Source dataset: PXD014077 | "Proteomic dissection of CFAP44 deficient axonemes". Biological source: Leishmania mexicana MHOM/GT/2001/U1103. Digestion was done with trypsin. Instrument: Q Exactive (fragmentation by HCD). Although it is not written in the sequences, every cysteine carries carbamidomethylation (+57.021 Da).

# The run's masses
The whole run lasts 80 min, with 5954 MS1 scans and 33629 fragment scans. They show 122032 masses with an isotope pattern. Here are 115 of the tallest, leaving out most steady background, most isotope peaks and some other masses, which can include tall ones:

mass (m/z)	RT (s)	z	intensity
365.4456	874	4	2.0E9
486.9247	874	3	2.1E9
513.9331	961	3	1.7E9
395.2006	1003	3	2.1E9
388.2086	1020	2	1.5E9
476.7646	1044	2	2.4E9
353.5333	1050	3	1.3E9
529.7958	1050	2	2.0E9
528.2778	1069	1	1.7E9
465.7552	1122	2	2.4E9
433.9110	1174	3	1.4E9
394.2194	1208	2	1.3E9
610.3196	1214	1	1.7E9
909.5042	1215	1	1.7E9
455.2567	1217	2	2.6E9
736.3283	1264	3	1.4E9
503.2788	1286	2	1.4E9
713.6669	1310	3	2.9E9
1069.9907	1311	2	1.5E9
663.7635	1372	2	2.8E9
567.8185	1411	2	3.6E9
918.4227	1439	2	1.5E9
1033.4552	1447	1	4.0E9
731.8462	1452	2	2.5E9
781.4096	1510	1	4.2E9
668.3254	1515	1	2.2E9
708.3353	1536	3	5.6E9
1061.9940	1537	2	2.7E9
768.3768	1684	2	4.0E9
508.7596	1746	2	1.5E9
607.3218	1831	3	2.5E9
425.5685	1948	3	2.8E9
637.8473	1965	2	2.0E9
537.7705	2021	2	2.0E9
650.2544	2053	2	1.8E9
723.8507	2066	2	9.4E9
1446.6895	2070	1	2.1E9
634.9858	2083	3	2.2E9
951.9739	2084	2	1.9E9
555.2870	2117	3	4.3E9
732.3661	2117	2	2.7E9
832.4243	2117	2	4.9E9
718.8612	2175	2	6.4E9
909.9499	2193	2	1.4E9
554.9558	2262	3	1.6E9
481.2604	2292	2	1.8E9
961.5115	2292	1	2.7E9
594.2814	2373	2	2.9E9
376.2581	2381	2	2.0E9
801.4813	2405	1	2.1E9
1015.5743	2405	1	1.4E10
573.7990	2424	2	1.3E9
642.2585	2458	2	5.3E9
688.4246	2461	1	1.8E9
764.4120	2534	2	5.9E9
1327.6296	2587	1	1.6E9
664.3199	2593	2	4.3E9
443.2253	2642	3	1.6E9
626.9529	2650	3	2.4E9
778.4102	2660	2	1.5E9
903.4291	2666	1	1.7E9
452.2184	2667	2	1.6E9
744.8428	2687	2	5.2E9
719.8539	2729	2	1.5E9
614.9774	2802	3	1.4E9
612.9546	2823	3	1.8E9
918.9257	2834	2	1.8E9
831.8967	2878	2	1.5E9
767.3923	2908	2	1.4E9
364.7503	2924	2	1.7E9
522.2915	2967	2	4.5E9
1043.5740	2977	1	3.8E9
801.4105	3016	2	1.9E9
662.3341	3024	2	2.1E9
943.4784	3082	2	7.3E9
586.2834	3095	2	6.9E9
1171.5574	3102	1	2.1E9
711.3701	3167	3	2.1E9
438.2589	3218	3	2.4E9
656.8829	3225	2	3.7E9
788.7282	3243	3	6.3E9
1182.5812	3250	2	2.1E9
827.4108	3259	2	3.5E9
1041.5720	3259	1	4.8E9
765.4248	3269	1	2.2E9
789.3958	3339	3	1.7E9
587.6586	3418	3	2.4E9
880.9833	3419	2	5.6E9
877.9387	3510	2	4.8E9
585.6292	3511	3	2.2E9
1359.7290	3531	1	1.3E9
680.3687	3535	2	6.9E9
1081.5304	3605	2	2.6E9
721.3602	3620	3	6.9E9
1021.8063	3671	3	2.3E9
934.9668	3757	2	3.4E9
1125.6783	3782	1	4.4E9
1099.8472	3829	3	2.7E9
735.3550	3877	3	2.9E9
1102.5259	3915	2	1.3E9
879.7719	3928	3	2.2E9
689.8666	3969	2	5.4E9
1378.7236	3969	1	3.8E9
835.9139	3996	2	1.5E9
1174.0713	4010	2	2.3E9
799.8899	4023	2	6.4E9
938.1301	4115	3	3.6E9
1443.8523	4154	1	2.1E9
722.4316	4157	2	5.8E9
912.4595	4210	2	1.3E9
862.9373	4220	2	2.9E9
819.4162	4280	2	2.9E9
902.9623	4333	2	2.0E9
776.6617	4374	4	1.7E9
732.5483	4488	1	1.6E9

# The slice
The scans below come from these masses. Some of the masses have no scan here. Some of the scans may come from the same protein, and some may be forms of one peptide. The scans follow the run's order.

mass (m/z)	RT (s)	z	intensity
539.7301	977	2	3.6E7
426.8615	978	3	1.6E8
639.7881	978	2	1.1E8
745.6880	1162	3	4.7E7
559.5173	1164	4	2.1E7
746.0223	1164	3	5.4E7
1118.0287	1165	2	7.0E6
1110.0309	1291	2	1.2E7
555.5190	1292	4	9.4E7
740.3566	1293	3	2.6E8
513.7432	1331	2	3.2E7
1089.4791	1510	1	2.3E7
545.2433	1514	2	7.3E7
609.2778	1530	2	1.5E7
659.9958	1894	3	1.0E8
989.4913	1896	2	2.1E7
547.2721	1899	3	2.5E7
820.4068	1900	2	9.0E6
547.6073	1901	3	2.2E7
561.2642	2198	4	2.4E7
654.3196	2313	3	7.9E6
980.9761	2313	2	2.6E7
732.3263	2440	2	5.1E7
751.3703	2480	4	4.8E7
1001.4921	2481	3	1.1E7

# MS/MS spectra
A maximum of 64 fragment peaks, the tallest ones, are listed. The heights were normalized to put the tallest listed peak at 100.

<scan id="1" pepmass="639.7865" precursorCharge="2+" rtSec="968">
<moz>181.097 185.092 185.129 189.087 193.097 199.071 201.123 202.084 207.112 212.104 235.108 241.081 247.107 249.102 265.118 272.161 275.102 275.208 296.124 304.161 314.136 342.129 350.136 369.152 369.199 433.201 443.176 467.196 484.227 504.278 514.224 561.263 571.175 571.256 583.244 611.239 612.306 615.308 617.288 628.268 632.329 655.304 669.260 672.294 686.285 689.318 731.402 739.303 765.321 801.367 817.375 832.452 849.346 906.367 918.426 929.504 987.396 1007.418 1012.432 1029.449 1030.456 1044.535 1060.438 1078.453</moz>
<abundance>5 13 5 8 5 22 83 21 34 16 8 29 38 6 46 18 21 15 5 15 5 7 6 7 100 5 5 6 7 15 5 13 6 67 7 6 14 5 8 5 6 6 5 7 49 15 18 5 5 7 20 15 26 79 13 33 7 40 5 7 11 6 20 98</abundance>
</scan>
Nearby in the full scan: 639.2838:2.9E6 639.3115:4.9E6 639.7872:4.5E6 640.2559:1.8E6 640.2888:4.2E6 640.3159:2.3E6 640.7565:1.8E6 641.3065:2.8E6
Assignment: TVATGYDSDGHR [0.99]
Annotation: 201.123 is b2+ | 272.161 is b3+ | 369.199 is y3+ | 467.196 is y4-NH3+ | 484.227 is y4+ | 571.256 is y5+ | 669.260 is y6-NH3+ | 686.285 is y6+ | 849.346 is y7+ | 906.367 is y8+ | 1007.418 is y9+ | 1060.438 is y10-H2O+ | 1078.453 is y10+

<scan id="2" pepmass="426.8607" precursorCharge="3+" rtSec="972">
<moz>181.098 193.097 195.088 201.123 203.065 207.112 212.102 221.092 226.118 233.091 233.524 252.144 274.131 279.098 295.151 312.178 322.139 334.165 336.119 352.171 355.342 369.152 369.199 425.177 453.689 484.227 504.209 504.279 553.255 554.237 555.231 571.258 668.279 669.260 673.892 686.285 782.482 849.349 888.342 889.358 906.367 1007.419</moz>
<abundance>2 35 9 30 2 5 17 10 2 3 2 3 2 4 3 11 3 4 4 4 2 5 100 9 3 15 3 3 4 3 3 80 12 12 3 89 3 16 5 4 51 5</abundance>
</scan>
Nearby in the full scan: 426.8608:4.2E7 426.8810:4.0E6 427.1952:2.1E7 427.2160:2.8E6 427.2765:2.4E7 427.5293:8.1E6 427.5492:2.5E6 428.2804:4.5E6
Same neutral mass as scan 1, at another charge and at about the same time. Recurring here: that scan's b2+, y3+, y4+, y5+, y6+, y7+, y8+ and y9+.
Assignment: TVATGYDSDGHR [0.99]
Annotation: 193.097 is internal-GY-CO | 195.088 is internal-GH | 201.123 is b2+ | 203.065 is internal-DS | 221.092 is internal-GY | 279.098 is internal-YD | 295.151 is y2-NH3+ | 312.178 is y2+ | 322.139 is internal-TGY | 336.119 is internal-GYD | 352.171 is y3-NH3+ | 369.199 is y3+ | 425.177 is y7++ | 453.689 is y8++ | 484.227 is y4+ | 504.209 is y9++ | 554.237 is y5-NH3+ | 571.258 is y5+ | 668.279 is y6-H2O+ | 669.260 is y6-NH3+ | 686.285 is y6+ | 849.349 is y7+ | 906.367 is y8+ | 1007.419 is y9+

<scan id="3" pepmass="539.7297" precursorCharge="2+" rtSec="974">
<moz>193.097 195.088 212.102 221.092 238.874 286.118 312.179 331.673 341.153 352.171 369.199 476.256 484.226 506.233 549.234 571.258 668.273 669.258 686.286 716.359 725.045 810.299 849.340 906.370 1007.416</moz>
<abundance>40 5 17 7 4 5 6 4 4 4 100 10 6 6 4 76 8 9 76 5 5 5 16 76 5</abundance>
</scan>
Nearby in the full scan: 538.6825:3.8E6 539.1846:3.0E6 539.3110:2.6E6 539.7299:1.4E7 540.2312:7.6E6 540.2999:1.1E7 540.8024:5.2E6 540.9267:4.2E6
Against scan 1, the neutral mass is about 200.11 Da lighter. The two peak together, so the shorter may have broken off the longer in the ion source. Shared peaks include scan 1's y3+, y4+, y5+, y6+, y7+, y8+ and y9+.
Assignment: ATGYDSDGHR [0.99]
Annotation: 193.097 is internal-GY-CO | 195.088 is internal-GH | 212.102 is b3-H2O+ | 221.092 is internal-GY | 312.179 is y2+ | 352.171 is y3-NH3+ | 369.199 is y3+ | 484.226 is y4+ | 571.258 is y5+ | 668.273 is y6-H2O+ | 669.258 is y6-NH3+ | 686.286 is y6+ | 849.340 is y7+ | 906.370 is y8+ | 1007.416 is y9+

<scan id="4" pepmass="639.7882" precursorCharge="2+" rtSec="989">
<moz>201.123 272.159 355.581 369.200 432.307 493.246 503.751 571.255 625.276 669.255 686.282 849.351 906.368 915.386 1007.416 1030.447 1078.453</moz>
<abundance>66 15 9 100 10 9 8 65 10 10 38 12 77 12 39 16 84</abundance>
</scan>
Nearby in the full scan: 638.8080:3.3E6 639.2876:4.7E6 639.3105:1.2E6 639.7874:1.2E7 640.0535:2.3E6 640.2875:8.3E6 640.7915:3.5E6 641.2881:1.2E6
Same neutral mass as scan 2, in a different charge state and at about the same time. Recurring here: that scan's b2+, y3+, y5+, y6+, y7+, y8+ and y9+.
Assignment: TVATGYDSDGHR [0.99]
Annotation: 201.123 is b2+ | 272.159 is b3+ | 369.200 is y3+ | 571.255 is y5+ | 669.255 is y6-NH3+ | 686.282 is y6+ | 849.351 is y7+ | 906.368 is y8+ | 1007.416 is y9+ | 1078.453 is y10+

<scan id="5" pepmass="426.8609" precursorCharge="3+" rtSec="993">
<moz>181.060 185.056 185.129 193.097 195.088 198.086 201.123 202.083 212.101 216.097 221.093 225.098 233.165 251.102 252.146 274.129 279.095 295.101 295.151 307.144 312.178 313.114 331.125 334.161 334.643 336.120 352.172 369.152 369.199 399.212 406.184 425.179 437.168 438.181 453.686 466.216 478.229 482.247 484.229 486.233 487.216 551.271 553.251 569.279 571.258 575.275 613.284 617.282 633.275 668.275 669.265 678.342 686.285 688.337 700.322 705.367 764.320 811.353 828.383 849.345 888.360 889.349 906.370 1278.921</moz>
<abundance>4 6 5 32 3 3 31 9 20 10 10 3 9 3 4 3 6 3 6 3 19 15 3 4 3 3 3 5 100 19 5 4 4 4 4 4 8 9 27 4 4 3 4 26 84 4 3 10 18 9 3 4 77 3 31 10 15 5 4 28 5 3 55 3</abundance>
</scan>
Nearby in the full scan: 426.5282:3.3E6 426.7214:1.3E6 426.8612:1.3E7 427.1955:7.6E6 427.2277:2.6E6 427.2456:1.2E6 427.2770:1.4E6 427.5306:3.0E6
Same precursor as scan 2 and at about the same time. Shared peaks include scan 2's y3+, y4+, y5+, y6+, y7+, y7++, y8+ and y8++.
Assignment: TVATGYDSDGHR [0.99]
Annotation: 193.097 is internal-GY-CO | 195.088 is internal-GH | 201.123 is b2+ | 221.093 is internal-GY | 251.102 is internal-YD-CO | 279.095 is internal-YD | 295.151 is y2-NH3+ | 312.178 is y2+ | 334.643 is y6-H2O++ | 336.120 is internal-GYD | 352.172 is y3-NH3+ | 369.199 is y3+ | 425.179 is y7++ | 437.168 is internal-TGYD | 453.686 is y8++ | 466.216 is y4-H2O+ | 484.229 is y4+ | 553.251 is y5-H2O+ | 571.258 is y5+ | 575.275 is b6-H2O+ | 668.275 is y6-H2O+ | 669.265 is y6-NH3+ | 686.285 is y6+ | 849.345 is y7+ | 888.360 is y8-H2O+ | 889.349 is y8-NH3+ | 906.370 is y8+

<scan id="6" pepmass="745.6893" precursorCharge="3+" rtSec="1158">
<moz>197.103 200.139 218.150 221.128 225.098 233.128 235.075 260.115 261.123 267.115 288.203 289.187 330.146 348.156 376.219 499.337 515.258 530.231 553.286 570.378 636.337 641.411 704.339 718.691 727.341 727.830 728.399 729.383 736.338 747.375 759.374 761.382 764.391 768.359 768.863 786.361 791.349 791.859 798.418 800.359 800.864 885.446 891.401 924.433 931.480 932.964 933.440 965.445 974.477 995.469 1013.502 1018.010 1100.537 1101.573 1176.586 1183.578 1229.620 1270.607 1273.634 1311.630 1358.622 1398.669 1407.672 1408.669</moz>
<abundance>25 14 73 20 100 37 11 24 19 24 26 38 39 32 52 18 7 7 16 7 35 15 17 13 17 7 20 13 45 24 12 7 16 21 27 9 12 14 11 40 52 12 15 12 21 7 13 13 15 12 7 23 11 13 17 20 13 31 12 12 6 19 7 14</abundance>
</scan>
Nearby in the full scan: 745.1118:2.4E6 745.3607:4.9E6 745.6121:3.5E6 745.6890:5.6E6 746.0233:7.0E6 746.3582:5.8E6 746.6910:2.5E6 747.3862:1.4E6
Assignment: HSM(ox)NTSAGTRPTVDQPYSAAK [0.90]
Annotation: 197.103 is a2+ | 200.139 is y2-H2O+ | 218.150 is y2+ | 225.098 is b2+ | 235.075 is b4-NH3++ | 289.187 is y3+ | 330.146 is internal-PYS-H2O | 348.156 is internal-PYS | 376.219 is y4+ | 530.231 is b10++ | 636.337 is y6+ | 727.830 is b14-NH3++ | 736.338 is b14++ | 747.375 is y7-NH3+ | 764.391 is y7+ | 791.349 is b15-H2O++ | 791.859 is b15-NH3++ | 800.359 is b15++ | 800.864 is b15++ iso1 | 995.469 is b10-CH4SO+ | 1176.586 is y11+

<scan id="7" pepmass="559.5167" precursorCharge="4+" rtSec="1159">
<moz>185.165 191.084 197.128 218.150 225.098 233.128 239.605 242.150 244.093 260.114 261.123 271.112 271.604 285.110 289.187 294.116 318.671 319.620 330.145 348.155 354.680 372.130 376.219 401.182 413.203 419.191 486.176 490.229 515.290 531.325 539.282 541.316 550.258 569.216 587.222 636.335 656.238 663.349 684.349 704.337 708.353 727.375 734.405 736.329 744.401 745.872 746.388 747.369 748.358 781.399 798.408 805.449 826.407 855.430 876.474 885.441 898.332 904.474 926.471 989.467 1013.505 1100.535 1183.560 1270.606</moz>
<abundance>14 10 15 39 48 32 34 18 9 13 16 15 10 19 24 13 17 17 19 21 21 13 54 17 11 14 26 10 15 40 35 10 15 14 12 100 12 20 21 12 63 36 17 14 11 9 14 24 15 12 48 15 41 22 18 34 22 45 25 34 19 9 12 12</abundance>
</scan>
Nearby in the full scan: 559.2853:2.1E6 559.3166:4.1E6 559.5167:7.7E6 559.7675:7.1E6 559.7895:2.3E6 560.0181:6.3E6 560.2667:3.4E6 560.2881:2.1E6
Same neutral mass as scan 6, in a different charge state and at about the same time. The peaks in common include that scan's b2+, b14++, y2+, y3+, y4+ and y6+.
Assignment: HSM(ox)NTSAGTRPTVDQPYSAAK [0.99]
Annotation: 218.150 is y2+ | 225.098 is b2+ | 285.110 is b5-H2O++ | 289.187 is y3+ | 294.116 is b5++ | 318.671 is y6++ | 330.145 is internal-PYS-H2O | 348.155 is internal-PYS | 372.130 is b3+ | 376.219 is y4+ | 413.203 is internal-PTVD | 419.191 is internal-PYSA | 486.176 is b4+ | 490.229 is internal-PYSAA | 539.282 is y5+ | 569.216 is b5-H2O+ | 587.222 is b5+ | 636.335 is y6+ | 736.329 is b14++ | 746.388 is y7-H2O+ | 747.369 is y7-NH3+ | 781.399 is y15++

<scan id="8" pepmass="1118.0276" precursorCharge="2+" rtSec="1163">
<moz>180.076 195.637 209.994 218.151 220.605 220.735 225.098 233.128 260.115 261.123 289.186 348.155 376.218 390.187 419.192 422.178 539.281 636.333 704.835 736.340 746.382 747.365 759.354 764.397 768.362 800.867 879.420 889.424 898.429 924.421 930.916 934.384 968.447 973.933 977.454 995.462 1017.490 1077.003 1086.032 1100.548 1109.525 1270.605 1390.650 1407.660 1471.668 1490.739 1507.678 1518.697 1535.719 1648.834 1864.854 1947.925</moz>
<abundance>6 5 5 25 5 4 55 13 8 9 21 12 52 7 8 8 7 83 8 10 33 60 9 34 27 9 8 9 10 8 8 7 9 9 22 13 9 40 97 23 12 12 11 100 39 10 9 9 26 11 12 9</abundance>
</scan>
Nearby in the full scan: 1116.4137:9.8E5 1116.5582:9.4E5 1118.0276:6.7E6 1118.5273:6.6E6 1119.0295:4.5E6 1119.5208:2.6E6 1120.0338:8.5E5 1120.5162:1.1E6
The same neutral mass as scan 7, at another charge and at about the same time. Recurring here: scan 7's b2+, b14++, y2+, y3+, y4+, y5+ and y6+.
Assignment: HSM(ox)NTSAGTRPTVDQPYSAAK [0.99]
Annotation: 218.151 is y2+ | 225.098 is b2+ | 233.128 is internal-PY-CO | 261.123 is internal-PY | 289.186 is y3+ | 348.155 is internal-PYS | 376.218 is y4+ | 419.192 is internal-PYSA | 422.178 is b4-CH4SO+ | 539.281 is y5+ | 636.333 is y6+ | 736.340 is b14++ | 746.382 is y7-H2O+ | 747.365 is y7-NH3+ | 764.397 is y7+ | 879.420 is y8+ | 973.933 is b18++ | 995.462 is b10-CH4SO+ | 1086.032 is p-CH4SO++ | 1109.525 is p-NH3++ | 1407.660 is b14-CH4SO+ | 1471.668 is b14+ | 1490.739 is y14+ | 1535.719 is b15-CH4SO+ | 1648.834 is y16+

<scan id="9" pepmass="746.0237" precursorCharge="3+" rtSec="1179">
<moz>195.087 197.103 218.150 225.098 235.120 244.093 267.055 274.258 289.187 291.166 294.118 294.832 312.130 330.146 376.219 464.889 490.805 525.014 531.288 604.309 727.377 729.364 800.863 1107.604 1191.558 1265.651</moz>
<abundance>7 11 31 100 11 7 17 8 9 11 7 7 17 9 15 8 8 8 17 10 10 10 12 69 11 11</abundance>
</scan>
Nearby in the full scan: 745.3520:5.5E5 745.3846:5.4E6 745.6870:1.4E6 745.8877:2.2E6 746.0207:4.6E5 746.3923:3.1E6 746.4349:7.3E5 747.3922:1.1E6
Assignment: HSM(ox)NTSAGTRPTVDQPYSAAK with an M+1 precursor [0.85]
Annotation: 197.103 is a2+ | 218.150 is y2+ | 225.098 is b2+ | 289.187 is y3+ | 294.118 is b5++ | 376.219 is y4+

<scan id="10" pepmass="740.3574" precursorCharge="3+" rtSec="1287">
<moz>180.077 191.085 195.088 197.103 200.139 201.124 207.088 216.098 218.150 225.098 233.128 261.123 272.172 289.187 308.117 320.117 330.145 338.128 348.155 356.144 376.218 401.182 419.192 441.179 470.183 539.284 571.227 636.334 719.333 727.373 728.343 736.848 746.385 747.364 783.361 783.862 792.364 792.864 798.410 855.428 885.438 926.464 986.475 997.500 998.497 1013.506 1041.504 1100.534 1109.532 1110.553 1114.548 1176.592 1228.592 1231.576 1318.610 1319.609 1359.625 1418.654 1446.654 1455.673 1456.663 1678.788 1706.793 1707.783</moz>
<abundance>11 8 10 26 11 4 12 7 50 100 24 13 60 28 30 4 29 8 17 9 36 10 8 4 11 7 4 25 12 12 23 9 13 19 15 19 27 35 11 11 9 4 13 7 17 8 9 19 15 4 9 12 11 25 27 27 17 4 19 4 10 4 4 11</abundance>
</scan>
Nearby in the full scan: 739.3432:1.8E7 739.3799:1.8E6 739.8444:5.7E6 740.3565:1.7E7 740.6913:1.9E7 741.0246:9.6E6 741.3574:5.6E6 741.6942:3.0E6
Relative to scan 7, the neutral mass is about 15.99 Da lighter. The peaks in common include scan 7's b2+, y2+, y3+, y4+, y5+ and y6+. Shifted by that mass, divided by the ion's charge: that scan's b3+ to 356.144, b4+ to 470.183, b5+ to 571.227, b14++ to 728.343.
Assignment: HSMNTSAGTRPTVDQPYSAAK [0.99]
Annotation: 197.103 is a2+ | 200.139 is y2-H2O+ | 201.124 is y2-NH3+ | 207.088 is b2-H2O+ | 216.098 is internal-NT | 218.150 is y2+ | 225.098 is b2+ | 233.128 is internal-PY-CO | 261.123 is internal-PY | 289.187 is y3+ | 330.145 is internal-PYS-H2O | 338.128 is b3-H2O+ | 348.155 is internal-PYS | 356.144 is b3+ | 376.218 is y4+ | 419.192 is internal-PYSA | 470.183 is b4+ | 539.284 is y5+ | 571.227 is b5+ | 636.334 is y6+ | 719.333 is b14-H2O++ | 728.343 is b14++ | 746.385 is y7-H2O+ | 747.364 is y7-NH3+ | 783.361 is b15-H2O++ | 783.862 is b15-NH3++ | 792.364 is b15++ | 792.864 is b15++ iso1 | 1041.504 is y20++ | 1176.592 is y11+ | 1455.673 is b14+

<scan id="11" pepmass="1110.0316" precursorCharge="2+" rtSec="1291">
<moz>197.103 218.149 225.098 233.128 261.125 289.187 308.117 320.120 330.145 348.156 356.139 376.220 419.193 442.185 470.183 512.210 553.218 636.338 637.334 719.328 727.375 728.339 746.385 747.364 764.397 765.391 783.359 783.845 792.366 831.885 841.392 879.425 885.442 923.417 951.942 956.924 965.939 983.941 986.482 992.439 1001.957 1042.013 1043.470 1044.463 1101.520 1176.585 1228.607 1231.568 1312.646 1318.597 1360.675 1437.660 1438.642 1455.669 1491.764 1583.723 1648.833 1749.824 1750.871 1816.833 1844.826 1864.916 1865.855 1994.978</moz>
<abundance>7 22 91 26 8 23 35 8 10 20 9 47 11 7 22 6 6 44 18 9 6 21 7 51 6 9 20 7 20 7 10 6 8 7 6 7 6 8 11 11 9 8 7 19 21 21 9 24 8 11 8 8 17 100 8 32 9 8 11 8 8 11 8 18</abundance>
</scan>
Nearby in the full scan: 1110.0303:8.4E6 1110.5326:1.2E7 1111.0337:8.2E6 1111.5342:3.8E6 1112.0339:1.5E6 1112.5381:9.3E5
The same neutral mass as scan 10, in a different charge state and at about the same time. Recurring here: that scan's b14+, b14++, b15++, y2+, y3+, y4+, y6+ and y11+.
Assignment: HSMNTSAGTRPTVDQPYSAAK [0.99]
Annotation: 197.103 is a2+ | 218.149 is y2+ | 225.098 is b2+ | 233.128 is internal-PY-CO | 261.125 is internal-PY | 289.187 is y3+ | 330.145 is internal-PYS-H2O | 348.156 is internal-PYS | 356.139 is b3+ | 376.220 is y4+ | 419.193 is internal-PYSA | 442.185 is a4+ | 470.183 is b4+ | 553.218 is b5-H2O+ | 636.338 is y6+ | 719.328 is b14-H2O++ | 728.339 is b14++ | 746.385 is y7-H2O+ | 747.364 is y7-NH3+ | 764.397 is y7+ | 783.359 is b15-H2O++ | 783.845 is b15-NH3++ | 792.366 is b15++ | 831.885 is b16-H2O++ | 879.425 is y8+ | 956.924 is b18-H2O++ | 965.939 is b18++ | 1043.470 is b10+ | 1101.520 is p-NH3++ | 1176.585 is y11+ | 1437.660 is b14-H2O+ | 1438.642 is b14-NH3+ | 1455.669 is b14+ | 1583.723 is b15+ | 1648.833 is y16+ | 1994.978 is y19+

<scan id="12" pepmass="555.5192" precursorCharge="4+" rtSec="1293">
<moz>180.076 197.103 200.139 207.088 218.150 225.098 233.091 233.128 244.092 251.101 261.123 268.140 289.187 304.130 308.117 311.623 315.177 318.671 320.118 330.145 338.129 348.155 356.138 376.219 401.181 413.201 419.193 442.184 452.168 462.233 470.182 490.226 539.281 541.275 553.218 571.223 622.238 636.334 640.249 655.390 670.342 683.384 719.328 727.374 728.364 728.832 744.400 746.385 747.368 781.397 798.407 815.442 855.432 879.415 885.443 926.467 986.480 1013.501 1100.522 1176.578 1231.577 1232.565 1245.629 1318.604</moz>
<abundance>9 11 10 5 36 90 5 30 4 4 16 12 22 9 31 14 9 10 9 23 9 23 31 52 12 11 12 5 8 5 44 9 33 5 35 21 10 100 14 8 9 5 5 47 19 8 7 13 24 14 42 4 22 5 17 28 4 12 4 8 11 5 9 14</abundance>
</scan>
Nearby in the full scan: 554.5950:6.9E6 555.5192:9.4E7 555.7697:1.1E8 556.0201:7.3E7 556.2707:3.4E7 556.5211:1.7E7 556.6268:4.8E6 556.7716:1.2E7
Same neutral mass as scan 11, in a different charge state and at about the same time. Shared peaks include scan 11's b3+, b4+, y2+, y3+, y4+, y6+, y8+ and y11+.
Assignment: HSMNTSAGTRPTVDQPYSAAK [0.99]
Annotation: 197.103 is a2+ | 200.139 is y2-H2O+ | 207.088 is b2-H2O+ | 218.150 is y2+ | 225.098 is b2+ | 233.091 is internal-YS-H2O | 233.128 is internal-PY-CO | 244.092 is internal-DQ | 251.101 is internal-YS | 261.123 is internal-PY | 289.187 is y3+ | 315.177 is internal-GTR | 318.671 is y6++ | 330.145 is internal-PYS-H2O | 338.129 is b3-H2O+ | 348.155 is internal-PYS | 356.138 is b3+ | 376.219 is y4+ | 413.201 is internal-PTVD | 419.193 is internal-PYSA | 442.184 is a4+ | 452.168 is b4-H2O+ | 470.182 is b4+ | 490.226 is internal-PYSAA | 539.281 is y5+ | 553.218 is b5-H2O+ | 571.223 is b5+ | 636.334 is y6+ | 640.249 is b6-H2O+ | 719.328 is b14-H2O++ | 746.385 is y7-H2O+ | 747.368 is y7-NH3+ | 781.397 is y15++ | 879.415 is y8+ | 1176.578 is y11+

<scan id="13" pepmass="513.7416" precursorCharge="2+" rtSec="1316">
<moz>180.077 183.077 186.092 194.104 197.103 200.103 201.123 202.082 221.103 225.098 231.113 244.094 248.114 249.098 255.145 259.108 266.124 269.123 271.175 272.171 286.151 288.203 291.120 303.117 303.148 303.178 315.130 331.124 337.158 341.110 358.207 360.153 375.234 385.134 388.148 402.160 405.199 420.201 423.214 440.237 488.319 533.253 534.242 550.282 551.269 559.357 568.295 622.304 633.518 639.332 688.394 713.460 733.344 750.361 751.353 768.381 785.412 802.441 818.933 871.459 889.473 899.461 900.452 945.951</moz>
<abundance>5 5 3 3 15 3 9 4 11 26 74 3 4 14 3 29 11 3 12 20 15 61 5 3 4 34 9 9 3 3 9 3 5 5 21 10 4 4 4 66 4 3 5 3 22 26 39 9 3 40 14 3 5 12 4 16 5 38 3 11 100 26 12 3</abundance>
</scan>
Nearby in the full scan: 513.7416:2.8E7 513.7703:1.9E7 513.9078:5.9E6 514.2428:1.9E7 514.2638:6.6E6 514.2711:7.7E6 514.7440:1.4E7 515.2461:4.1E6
Assignment: (pyro)-QFEAQHQR [0.99]
Annotation: 200.103 is internal-AQ | 231.113 is a2+ | 259.108 is b2+ | 266.124 is internal-QH | 286.151 is y2-NH3+ | 303.178 is y2+ | 360.153 is a3+ | 388.148 is b3+ | 423.214 is y3-NH3+ | 440.237 is y3+ | 550.282 is y4-H2O+ | 551.269 is y4-NH3+ | 568.295 is y4+ | 622.304 is y5-NH3+ | 639.332 is y5+ | 750.361 is y6-H2O+ | 751.353 is y6-NH3+ | 768.381 is y6+
Probably mixed in: HSNEAISLR, 2+, precursor 513.77. Ions: 225.098 is b2+ | 288.203 is y2+ | 375.234 is y3+ | 488.319 is y4+ | 559.357 is y5+ | 688.394 is y6+ | 802.441 is y7+ | 889.473 is y8+

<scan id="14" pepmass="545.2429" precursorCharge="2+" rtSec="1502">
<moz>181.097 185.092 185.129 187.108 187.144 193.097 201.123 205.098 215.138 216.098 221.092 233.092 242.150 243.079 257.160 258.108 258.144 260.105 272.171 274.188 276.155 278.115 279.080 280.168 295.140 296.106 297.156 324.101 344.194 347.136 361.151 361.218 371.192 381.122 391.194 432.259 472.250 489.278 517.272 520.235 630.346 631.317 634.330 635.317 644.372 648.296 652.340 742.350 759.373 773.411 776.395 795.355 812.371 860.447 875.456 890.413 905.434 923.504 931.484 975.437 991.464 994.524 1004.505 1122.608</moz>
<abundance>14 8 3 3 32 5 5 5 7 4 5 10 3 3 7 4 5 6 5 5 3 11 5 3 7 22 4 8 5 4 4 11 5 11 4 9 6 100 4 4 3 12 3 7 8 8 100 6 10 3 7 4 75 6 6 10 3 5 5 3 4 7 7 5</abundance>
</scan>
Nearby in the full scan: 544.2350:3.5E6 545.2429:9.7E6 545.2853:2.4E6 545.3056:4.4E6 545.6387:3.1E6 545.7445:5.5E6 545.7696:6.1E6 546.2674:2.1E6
Assignment: GGYCYGASVR [0.99]
Annotation: 187.108 is internal-SV | 193.097 is internal-GY-CO | 216.098 is internal-GAS | 221.092 is internal-GY | 257.160 is y2-NH3+ | 258.144 is internal-ASV | 260.105 is b3-H2O+ | 274.188 is y2+ | 278.115 is b3+ | 296.106 is internal-YC-CO | 324.101 is internal-YC | 344.194 is y3-NH3+ | 361.218 is y3+ | 381.122 is internal-GYC | 432.259 is y4+ | 472.250 is y5-NH3+ | 489.278 is y5+ | 634.330 is y6-H2O+ | 635.317 is y6-NH3+ | 652.340 is y6+ | 795.355 is y7-NH3+ | 812.371 is y7+ | 975.437 is y8+
Probably mixed in: VTMQNLNDR, 2+, precursor 545.77. Ions: 201.123 is b2+ | 517.272 is y4+ | 631.317 is y5+ | 759.373 is y6+ | 890.413 is y7+ | 991.464 is y8+

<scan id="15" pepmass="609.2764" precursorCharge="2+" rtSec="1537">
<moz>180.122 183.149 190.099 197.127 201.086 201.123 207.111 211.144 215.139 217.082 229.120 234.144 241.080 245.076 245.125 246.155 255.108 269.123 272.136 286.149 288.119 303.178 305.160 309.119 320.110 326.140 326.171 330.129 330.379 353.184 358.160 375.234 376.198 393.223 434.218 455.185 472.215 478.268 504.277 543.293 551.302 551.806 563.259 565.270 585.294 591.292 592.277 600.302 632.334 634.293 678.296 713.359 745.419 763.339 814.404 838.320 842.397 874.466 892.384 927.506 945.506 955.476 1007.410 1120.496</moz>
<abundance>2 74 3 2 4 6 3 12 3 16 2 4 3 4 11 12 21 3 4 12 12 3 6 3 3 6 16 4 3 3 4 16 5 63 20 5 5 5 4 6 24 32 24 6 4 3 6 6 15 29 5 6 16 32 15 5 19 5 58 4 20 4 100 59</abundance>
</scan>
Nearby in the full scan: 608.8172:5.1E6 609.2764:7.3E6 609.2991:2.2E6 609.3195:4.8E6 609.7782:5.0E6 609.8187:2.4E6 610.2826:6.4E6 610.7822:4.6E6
Assignment: PLDEEAEMQR [0.99]
Annotation: 183.149 is a2+ | 201.086 is internal-EA | 201.123 is internal-LD-CO | 211.144 is b2+ | 217.082 is internal-DE-CO | 229.120 is internal-LD | 245.076 is internal-DE | 286.149 is y2-NH3+ | 303.178 is y2+ | 326.171 is b3+ | 330.129 is internal-EEA | 358.160 is internal-LDE | 434.218 is y3+ | 563.259 is y4+ | 634.293 is y5+ | 763.339 is y6+ | 892.384 is y7+ | 1007.410 is y8+ | 1120.496 is y9+

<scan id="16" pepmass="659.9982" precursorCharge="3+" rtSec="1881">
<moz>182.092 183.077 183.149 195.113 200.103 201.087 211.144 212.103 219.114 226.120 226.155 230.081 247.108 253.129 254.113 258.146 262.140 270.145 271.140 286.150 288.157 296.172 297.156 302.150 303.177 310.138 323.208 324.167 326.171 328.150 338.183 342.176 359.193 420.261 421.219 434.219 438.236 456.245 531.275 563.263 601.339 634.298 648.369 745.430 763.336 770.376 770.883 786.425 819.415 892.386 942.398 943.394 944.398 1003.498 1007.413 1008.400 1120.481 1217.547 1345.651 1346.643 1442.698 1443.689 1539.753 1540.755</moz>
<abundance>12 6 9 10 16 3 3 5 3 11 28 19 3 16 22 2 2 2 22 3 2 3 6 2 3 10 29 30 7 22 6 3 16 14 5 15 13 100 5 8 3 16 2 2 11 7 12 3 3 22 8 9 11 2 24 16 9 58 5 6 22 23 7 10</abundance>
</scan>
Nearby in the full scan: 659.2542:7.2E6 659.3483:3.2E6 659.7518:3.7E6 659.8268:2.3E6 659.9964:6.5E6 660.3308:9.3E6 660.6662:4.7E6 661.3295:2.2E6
Relative to scan 15, this peptide measures about 760.43 Da heavier. Recurring here: that scan's y2+, y3+, y4+, y5+, y6+, y7+, y8+ and y9+.
Assignment: QAAAPPPKPLDEEAEMQR [0.99]
Annotation: 182.092 is b2-H2O+ | 183.077 is b2-NH3+ | 183.149 is internal-PL-CO | 195.113 is internal-PP | 200.103 is b2+ | 201.087 is internal-EA | 211.144 is internal-PL | 226.155 is internal-PK | 253.129 is b3-H2O+ | 254.113 is b3-NH3+ | 271.140 is b3+ | 286.150 is y2-NH3+ | 303.177 is y2+ | 323.208 is internal-PPK | 324.167 is b4-H2O+ | 326.171 is internal-PLD | 342.176 is b4+ | 420.261 is internal-PPPK | 421.219 is b5-H2O+ | 434.219 is y3+ | 563.263 is y4+ | 634.298 is y5+ | 648.369 is internal-PPKPLD | 763.336 is y6+ | 770.376 is y13++ | 770.883 is y13++ iso1 | 892.386 is y7+ | 1007.413 is y8+ | 1120.481 is y9+ | 1217.547 is y10+ | 1345.651 is y11+ | 1442.698 is y12+ | 1443.689 is y12+ iso1 | 1539.753 is y13+ | 1540.755 is y13+ iso1

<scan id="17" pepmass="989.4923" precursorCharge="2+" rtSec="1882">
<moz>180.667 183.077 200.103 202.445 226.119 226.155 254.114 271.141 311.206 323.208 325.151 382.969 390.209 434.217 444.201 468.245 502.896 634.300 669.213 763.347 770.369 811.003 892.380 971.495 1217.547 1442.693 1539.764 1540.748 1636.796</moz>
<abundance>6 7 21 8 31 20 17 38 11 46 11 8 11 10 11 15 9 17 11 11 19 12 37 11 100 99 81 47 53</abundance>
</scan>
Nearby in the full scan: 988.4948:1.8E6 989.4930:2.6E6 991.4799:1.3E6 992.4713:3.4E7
Same neutral mass as scan 16, at another charge and at about the same time. Shared peaks include scan 16's y3+, y5+, y6+, y7+, y10+, y12+, y13+ and y13++.
Assignment: QAAAPPPKPLDEEAEMQR [0.99]
Annotation: 183.077 is b2-NH3+ | 200.103 is b2+ | 226.155 is internal-PK | 254.114 is b3-NH3+ | 271.141 is b3+ | 323.208 is internal-PPK | 325.151 is b4-NH3+ | 434.217 is y3+ | 634.300 is y5+ | 763.347 is y6+ | 770.369 is y13++ | 892.380 is y7+ | 1217.547 is y10+ | 1442.693 is y12+ | 1539.764 is y13+ | 1636.796 is y14+

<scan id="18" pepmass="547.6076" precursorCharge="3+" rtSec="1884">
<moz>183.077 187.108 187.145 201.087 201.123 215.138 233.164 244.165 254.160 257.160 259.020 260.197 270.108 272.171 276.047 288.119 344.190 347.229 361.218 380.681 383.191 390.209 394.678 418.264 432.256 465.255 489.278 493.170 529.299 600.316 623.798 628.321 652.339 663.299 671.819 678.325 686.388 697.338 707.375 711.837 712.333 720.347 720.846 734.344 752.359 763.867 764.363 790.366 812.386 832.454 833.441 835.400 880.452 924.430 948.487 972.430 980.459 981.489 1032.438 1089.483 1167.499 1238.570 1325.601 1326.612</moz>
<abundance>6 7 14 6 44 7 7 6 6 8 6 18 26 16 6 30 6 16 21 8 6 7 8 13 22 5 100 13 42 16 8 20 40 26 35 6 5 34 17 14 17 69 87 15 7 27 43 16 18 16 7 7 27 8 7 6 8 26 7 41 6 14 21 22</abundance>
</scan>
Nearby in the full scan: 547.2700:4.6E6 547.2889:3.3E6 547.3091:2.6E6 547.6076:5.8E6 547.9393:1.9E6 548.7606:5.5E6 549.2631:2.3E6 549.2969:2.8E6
Assignment: ISPPRGGYCYGASVR with an M+1 precursor [0.99]
Annotation: 187.108 is internal-SV | 201.123 is b2+ | 254.160 is internal-PR | 257.160 is y2-NH3+ | 344.190 is y3-NH3+ | 361.218 is y3+ | 432.256 is y4+ | 465.255 is internal-PPRGG | 489.278 is y5+ | 628.321 is internal-PPRGGY | 652.339 is y6+ | 663.299 is y12-NH3++ | 671.819 is y12++ | 711.837 is y13-NH3++ | 712.333 is y13-NH3++ iso1 | 720.347 is y13++ | 720.846 is y13++ iso1 | 763.867 is y14++ | 764.363 is y14++ iso1 | 812.386 is y7+ | 1089.483 is y10+ | 1325.601 is y12-NH3+ | 1326.612 is y12-NH3+ iso1

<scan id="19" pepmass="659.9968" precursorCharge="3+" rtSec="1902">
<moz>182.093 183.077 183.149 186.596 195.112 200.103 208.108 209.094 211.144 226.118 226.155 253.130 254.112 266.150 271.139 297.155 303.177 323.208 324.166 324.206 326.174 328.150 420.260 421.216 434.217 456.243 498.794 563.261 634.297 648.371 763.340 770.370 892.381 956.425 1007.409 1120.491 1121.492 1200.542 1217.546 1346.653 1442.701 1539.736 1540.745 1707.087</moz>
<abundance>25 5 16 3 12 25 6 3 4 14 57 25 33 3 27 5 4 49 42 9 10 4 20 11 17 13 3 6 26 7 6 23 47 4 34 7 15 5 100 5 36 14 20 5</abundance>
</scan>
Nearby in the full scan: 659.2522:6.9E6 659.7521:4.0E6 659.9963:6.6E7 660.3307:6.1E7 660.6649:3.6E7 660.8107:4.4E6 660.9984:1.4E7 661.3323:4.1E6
Same neutral mass as scan 17, at another charge and at about the same time. The peaks in common include that scan's y3+, y5+, y6+, y7+, y10+, y12+, y13+ and y13++.
Assignment: QAAAPPPKPLDEEAEMQR [0.99]
Annotation: 182.093 is b2-H2O+ | 183.077 is b2-NH3+ | 183.149 is internal-PL-CO | 195.112 is internal-PP | 200.103 is b2+ | 211.144 is internal-PL | 226.155 is internal-PK | 253.130 is b3-H2O+ | 254.112 is b3-NH3+ | 266.150 is internal-APP | 271.139 is b3+ | 303.177 is y2+ | 323.208 is internal-PPK | 324.166 is b4-H2O+ | 420.260 is internal-PPPK | 421.216 is b5-H2O+ | 434.217 is y3+ | 563.261 is y4+ | 634.297 is y5+ | 648.371 is internal-PPKPLD | 763.340 is y6+ | 770.370 is y13++ | 892.381 is y7+ | 1007.409 is y8+ | 1120.491 is y9+ | 1217.546 is y10+ | 1442.701 is y12+ | 1539.736 is y13+ | 1540.745 is y13+ iso1

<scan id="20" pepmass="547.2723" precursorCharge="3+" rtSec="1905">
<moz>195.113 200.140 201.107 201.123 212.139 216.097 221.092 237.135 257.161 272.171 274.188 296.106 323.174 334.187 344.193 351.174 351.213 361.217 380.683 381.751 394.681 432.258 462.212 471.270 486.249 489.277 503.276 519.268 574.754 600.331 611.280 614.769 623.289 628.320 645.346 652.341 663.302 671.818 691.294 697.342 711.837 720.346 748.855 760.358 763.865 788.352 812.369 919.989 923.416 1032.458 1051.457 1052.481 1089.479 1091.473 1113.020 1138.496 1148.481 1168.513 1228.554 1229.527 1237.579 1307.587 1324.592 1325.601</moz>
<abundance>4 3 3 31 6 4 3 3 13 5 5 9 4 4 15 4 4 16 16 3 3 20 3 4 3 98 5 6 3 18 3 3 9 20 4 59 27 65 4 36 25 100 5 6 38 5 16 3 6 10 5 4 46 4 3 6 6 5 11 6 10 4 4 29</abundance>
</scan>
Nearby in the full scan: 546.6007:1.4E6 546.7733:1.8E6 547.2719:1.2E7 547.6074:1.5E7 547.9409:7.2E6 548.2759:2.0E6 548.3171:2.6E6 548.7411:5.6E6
Against scan 14, this peptide measures about 550.32 Da heavier. Shared peaks include scan 14's y2+, y3+, y4+, y5+, y6+ and y7+.
Assignment: ISPPRGGYCYGASVR [0.99]
Annotation: 195.113 is internal-PP | 201.123 is b2+ | 216.097 is internal-GAS | 221.092 is internal-GY | 257.161 is y2-NH3+ | 274.188 is y2+ | 344.193 is y3-NH3+ | 351.213 is internal-PPR | 361.217 is y3+ | 432.258 is y4+ | 471.270 is y5-H2O+ | 489.277 is y5+ | 623.289 is y11++ | 628.320 is internal-PPRGGY | 652.341 is y6+ | 663.302 is y12-NH3++ | 671.818 is y12++ | 691.294 is internal-PRGGYC | 711.837 is y13-NH3++ | 720.346 is y13++ | 763.865 is y14++ | 812.369 is y7+ | 1032.458 is y9+ | 1089.479 is y10+ | 1228.554 is y11-NH3+ | 1325.601 is y12-NH3+

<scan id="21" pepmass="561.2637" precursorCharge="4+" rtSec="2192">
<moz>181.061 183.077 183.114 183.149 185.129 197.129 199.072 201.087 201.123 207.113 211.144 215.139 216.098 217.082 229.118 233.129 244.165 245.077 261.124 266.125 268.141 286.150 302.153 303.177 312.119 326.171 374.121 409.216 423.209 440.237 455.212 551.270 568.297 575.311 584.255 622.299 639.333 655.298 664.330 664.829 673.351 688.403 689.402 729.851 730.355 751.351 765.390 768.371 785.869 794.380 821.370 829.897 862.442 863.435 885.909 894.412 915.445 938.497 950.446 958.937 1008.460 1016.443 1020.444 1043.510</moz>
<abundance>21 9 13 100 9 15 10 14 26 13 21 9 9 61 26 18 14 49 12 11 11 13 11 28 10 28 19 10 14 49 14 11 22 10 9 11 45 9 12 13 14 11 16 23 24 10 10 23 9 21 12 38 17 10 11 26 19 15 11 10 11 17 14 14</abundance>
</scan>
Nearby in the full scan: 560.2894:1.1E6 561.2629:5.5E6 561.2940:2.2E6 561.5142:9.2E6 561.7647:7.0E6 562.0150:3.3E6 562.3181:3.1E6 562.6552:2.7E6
Against scan 15, the neutral mass is about 1024.49 Da heavier. Recurring here: scan 15's b2+, b3+ and y2+.
Assignment: PLDEEAEMQRQFEAQHQR [0.99]
Annotation: 183.077 is internal-EA-H2O | 183.149 is a2+ | 201.087 is internal-EA | 201.123 is internal-LD-CO | 211.144 is b2+ | 217.082 is internal-DE-CO | 229.118 is internal-LD | 245.077 is internal-DE | 266.125 is internal-QH | 286.150 is y2-NH3+ | 303.177 is y2+ | 326.171 is b3+ | 374.121 is internal-DEE | 423.209 is y3-NH3+ | 440.237 is y3+ | 455.212 is b4+ | 551.270 is y4-NH3+ | 568.297 is y4+ | 584.255 is b5+ | 622.299 is y5-NH3+ | 639.333 is y5+ | 655.298 is b6+ | 664.330 is y10++ | 664.829 is y10++ iso1 | 729.851 is y11++ | 730.355 is y11++ iso1 | 751.351 is y6-NH3+ | 768.371 is y6+ | 785.869 is y12-NH3++ | 794.380 is y12++ | 821.370 is y13-NH3++ | 829.897 is y13++ | 885.909 is y14-NH3++ | 894.412 is y14++ | 915.445 is y7+ | 958.937 is y15++ | 1016.443 is y16++ | 1043.510 is y8+

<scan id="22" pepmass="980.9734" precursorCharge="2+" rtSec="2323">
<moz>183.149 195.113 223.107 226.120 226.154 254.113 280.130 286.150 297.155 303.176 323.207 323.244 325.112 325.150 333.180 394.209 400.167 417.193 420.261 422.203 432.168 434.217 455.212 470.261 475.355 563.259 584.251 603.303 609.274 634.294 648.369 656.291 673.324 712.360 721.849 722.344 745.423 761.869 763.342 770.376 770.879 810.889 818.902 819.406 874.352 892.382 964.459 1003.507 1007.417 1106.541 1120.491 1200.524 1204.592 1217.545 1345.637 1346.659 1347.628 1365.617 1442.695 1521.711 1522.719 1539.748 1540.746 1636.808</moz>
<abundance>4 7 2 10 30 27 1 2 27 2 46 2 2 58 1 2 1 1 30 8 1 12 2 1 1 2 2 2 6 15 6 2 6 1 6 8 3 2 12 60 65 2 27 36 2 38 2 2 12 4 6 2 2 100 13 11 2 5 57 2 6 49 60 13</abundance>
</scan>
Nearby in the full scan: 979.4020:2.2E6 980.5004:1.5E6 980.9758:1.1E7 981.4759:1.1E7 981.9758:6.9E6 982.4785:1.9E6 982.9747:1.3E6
Compared with scan 19, the neutral mass is about 17.04 Da lighter. Shared peaks include scan 19's y6+, y7+, y8+, y9+, y10+, y12+, y13+ and y13++.
Assignment: (pyro)-QAAAPPPKPLDEEAEMQR [0.99]
Annotation: 195.113 is internal-PP | 226.120 is a3+ | 226.154 is internal-PK | 254.113 is b3+ | 286.150 is y2-NH3+ | 297.155 is a4+ | 303.176 is y2+ | 323.207 is internal-PPK | 325.150 is b4+ | 394.209 is a5+ | 417.193 is y3-NH3+ | 420.261 is internal-PPPK | 422.203 is b5+ | 434.217 is y3+ | 455.212 is internal-PLDE | 563.259 is y4+ | 609.274 is y10++ | 634.294 is y5+ | 648.369 is internal-PPKPLD | 673.324 is y11++ | 721.849 is y12++ | 722.344 is y12++ iso1 | 761.869 is y13-NH3++ | 763.342 is y6+ | 770.376 is y13++ | 770.879 is y13++ iso1 | 818.902 is y14++ | 819.406 is y14++ iso1 | 892.382 is y7+ | 1007.417 is y8+ | 1120.491 is y9+ | 1200.524 is y10-NH3+ | 1217.545 is y10+ | 1345.637 is y11+ | 1442.695 is y12+ | 1522.719 is y13-NH3+ | 1539.748 is y13+ | 1540.746 is y13+ iso1 | 1636.808 is y14+

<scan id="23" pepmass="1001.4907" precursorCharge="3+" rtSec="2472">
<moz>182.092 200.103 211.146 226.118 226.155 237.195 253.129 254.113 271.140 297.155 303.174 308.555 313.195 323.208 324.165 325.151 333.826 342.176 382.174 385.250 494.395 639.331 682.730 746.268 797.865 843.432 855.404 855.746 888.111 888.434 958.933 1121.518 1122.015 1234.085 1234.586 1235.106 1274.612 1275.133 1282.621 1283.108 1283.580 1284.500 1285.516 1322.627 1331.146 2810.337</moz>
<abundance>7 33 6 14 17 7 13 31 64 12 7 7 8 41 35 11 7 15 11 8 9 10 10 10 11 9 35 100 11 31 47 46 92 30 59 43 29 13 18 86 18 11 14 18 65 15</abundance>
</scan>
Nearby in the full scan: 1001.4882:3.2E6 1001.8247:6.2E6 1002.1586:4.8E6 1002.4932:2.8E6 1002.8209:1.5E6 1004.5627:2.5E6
Against scan 21, this peptide measures about 760.42 Da heavier. Recurring here: that scan's y2+, y5+ and y15++.
Assignment: QAAAPPPKPLDEEAEMQRQFEAQHQR [0.90]
Annotation: 182.092 is b2-H2O+ | 200.103 is b2+ | 253.129 is b3-H2O+ | 254.113 is b3-NH3+ | 271.140 is b3+ | 303.174 is y2+ | 323.208 is internal-PPK | 324.165 is b4-H2O+ | 325.151 is b4-NH3+ | 342.176 is b4+ | 639.331 is y5+ | 958.933 is y15++ | 1121.518 is y18++ | 1122.015 is y18++ iso1 | 1234.085 is y20++ | 1234.586 is y20++ iso1 | 1282.621 is y21++ | 1322.627 is y22-NH3++ | 1331.146 is y22++ | 2810.337 is b25-H2O+

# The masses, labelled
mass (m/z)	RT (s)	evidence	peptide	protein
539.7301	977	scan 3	ATGYDSDGHR	Uncharacterized protein (E9AJY9)
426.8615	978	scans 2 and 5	TVATGYDSDGHR	Uncharacterized protein (E9AJY9)
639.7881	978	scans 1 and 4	TVATGYDSDGHR	Uncharacterized protein (E9AJY9)
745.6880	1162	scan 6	HSM(ox)NTSAGTRPTVDQPYSAAK	Uncharacterized protein (E9AJY9)
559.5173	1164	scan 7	HSM(ox)NTSAGTRPTVDQPYSAAK	Uncharacterized protein (E9AJY9)
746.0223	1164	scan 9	HSM(ox)NTSAGTRPTVDQPYSAAK with an M+1 precursor	Uncharacterized protein (E9AJY9)
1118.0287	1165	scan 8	HSM(ox)NTSAGTRPTVDQPYSAAK	Uncharacterized protein (E9AJY9)
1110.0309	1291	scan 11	HSMNTSAGTRPTVDQPYSAAK	Uncharacterized protein (E9AJY9)
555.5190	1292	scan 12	HSMNTSAGTRPTVDQPYSAAK	Uncharacterized protein (E9AJY9)
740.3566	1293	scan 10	HSMNTSAGTRPTVDQPYSAAK	Uncharacterized protein (E9AJY9)
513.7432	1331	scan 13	(pyro)-QFEAQHQR	Uncharacterized protein (E9AJY9)
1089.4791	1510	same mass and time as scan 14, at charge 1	GGYCYGASVR	Uncharacterized protein (E9AJY9)
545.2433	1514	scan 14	GGYCYGASVR	Uncharacterized protein (E9AJY9)
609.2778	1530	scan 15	PLDEEAEMQR	Uncharacterized protein (E9AJY9)
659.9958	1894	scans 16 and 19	QAAAPPPKPLDEEAEMQR	Uncharacterized protein (E9AJY9)
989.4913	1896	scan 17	QAAAPPPKPLDEEAEMQR	Uncharacterized protein (E9AJY9)
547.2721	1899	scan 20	ISPPRGGYCYGASVR	Uncharacterized protein (E9AJY9)
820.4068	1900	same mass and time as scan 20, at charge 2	ISPPRGGYCYGASVR	Uncharacterized protein (E9AJY9)
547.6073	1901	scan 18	ISPPRGGYCYGASVR with an M+1 precursor	Uncharacterized protein (E9AJY9)
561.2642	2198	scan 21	PLDEEAEMQRQFEAQHQR	Uncharacterized protein (E9AJY9)
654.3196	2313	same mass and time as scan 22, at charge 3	(pyro)-QAAAPPPKPLDEEAEMQR	Uncharacterized protein (E9AJY9)
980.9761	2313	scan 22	(pyro)-QAAAPPPKPLDEEAEMQR	Uncharacterized protein (E9AJY9)
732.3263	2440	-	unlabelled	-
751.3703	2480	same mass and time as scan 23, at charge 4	QAAAPPPKPLDEEAEMQRQFEAQHQR	Uncharacterized protein (E9AJY9)
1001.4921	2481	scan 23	QAAAPPPKPLDEEAEMQRQFEAQHQR	Uncharacterized protein (E9AJY9)

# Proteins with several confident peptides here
- Scans 1, 2, 3, 4, 5, 6, 7, 8, 9, 10, 11, 12, 13, 14, 15, 16, 17, 18, 19, 20, 21, 22 and 23: 10 peptides of Uncharacterized protein (LMXM_04_0050, E9AJY9). These scans cover residues 275-300, 309-335 and 346-366 of its 524 residues.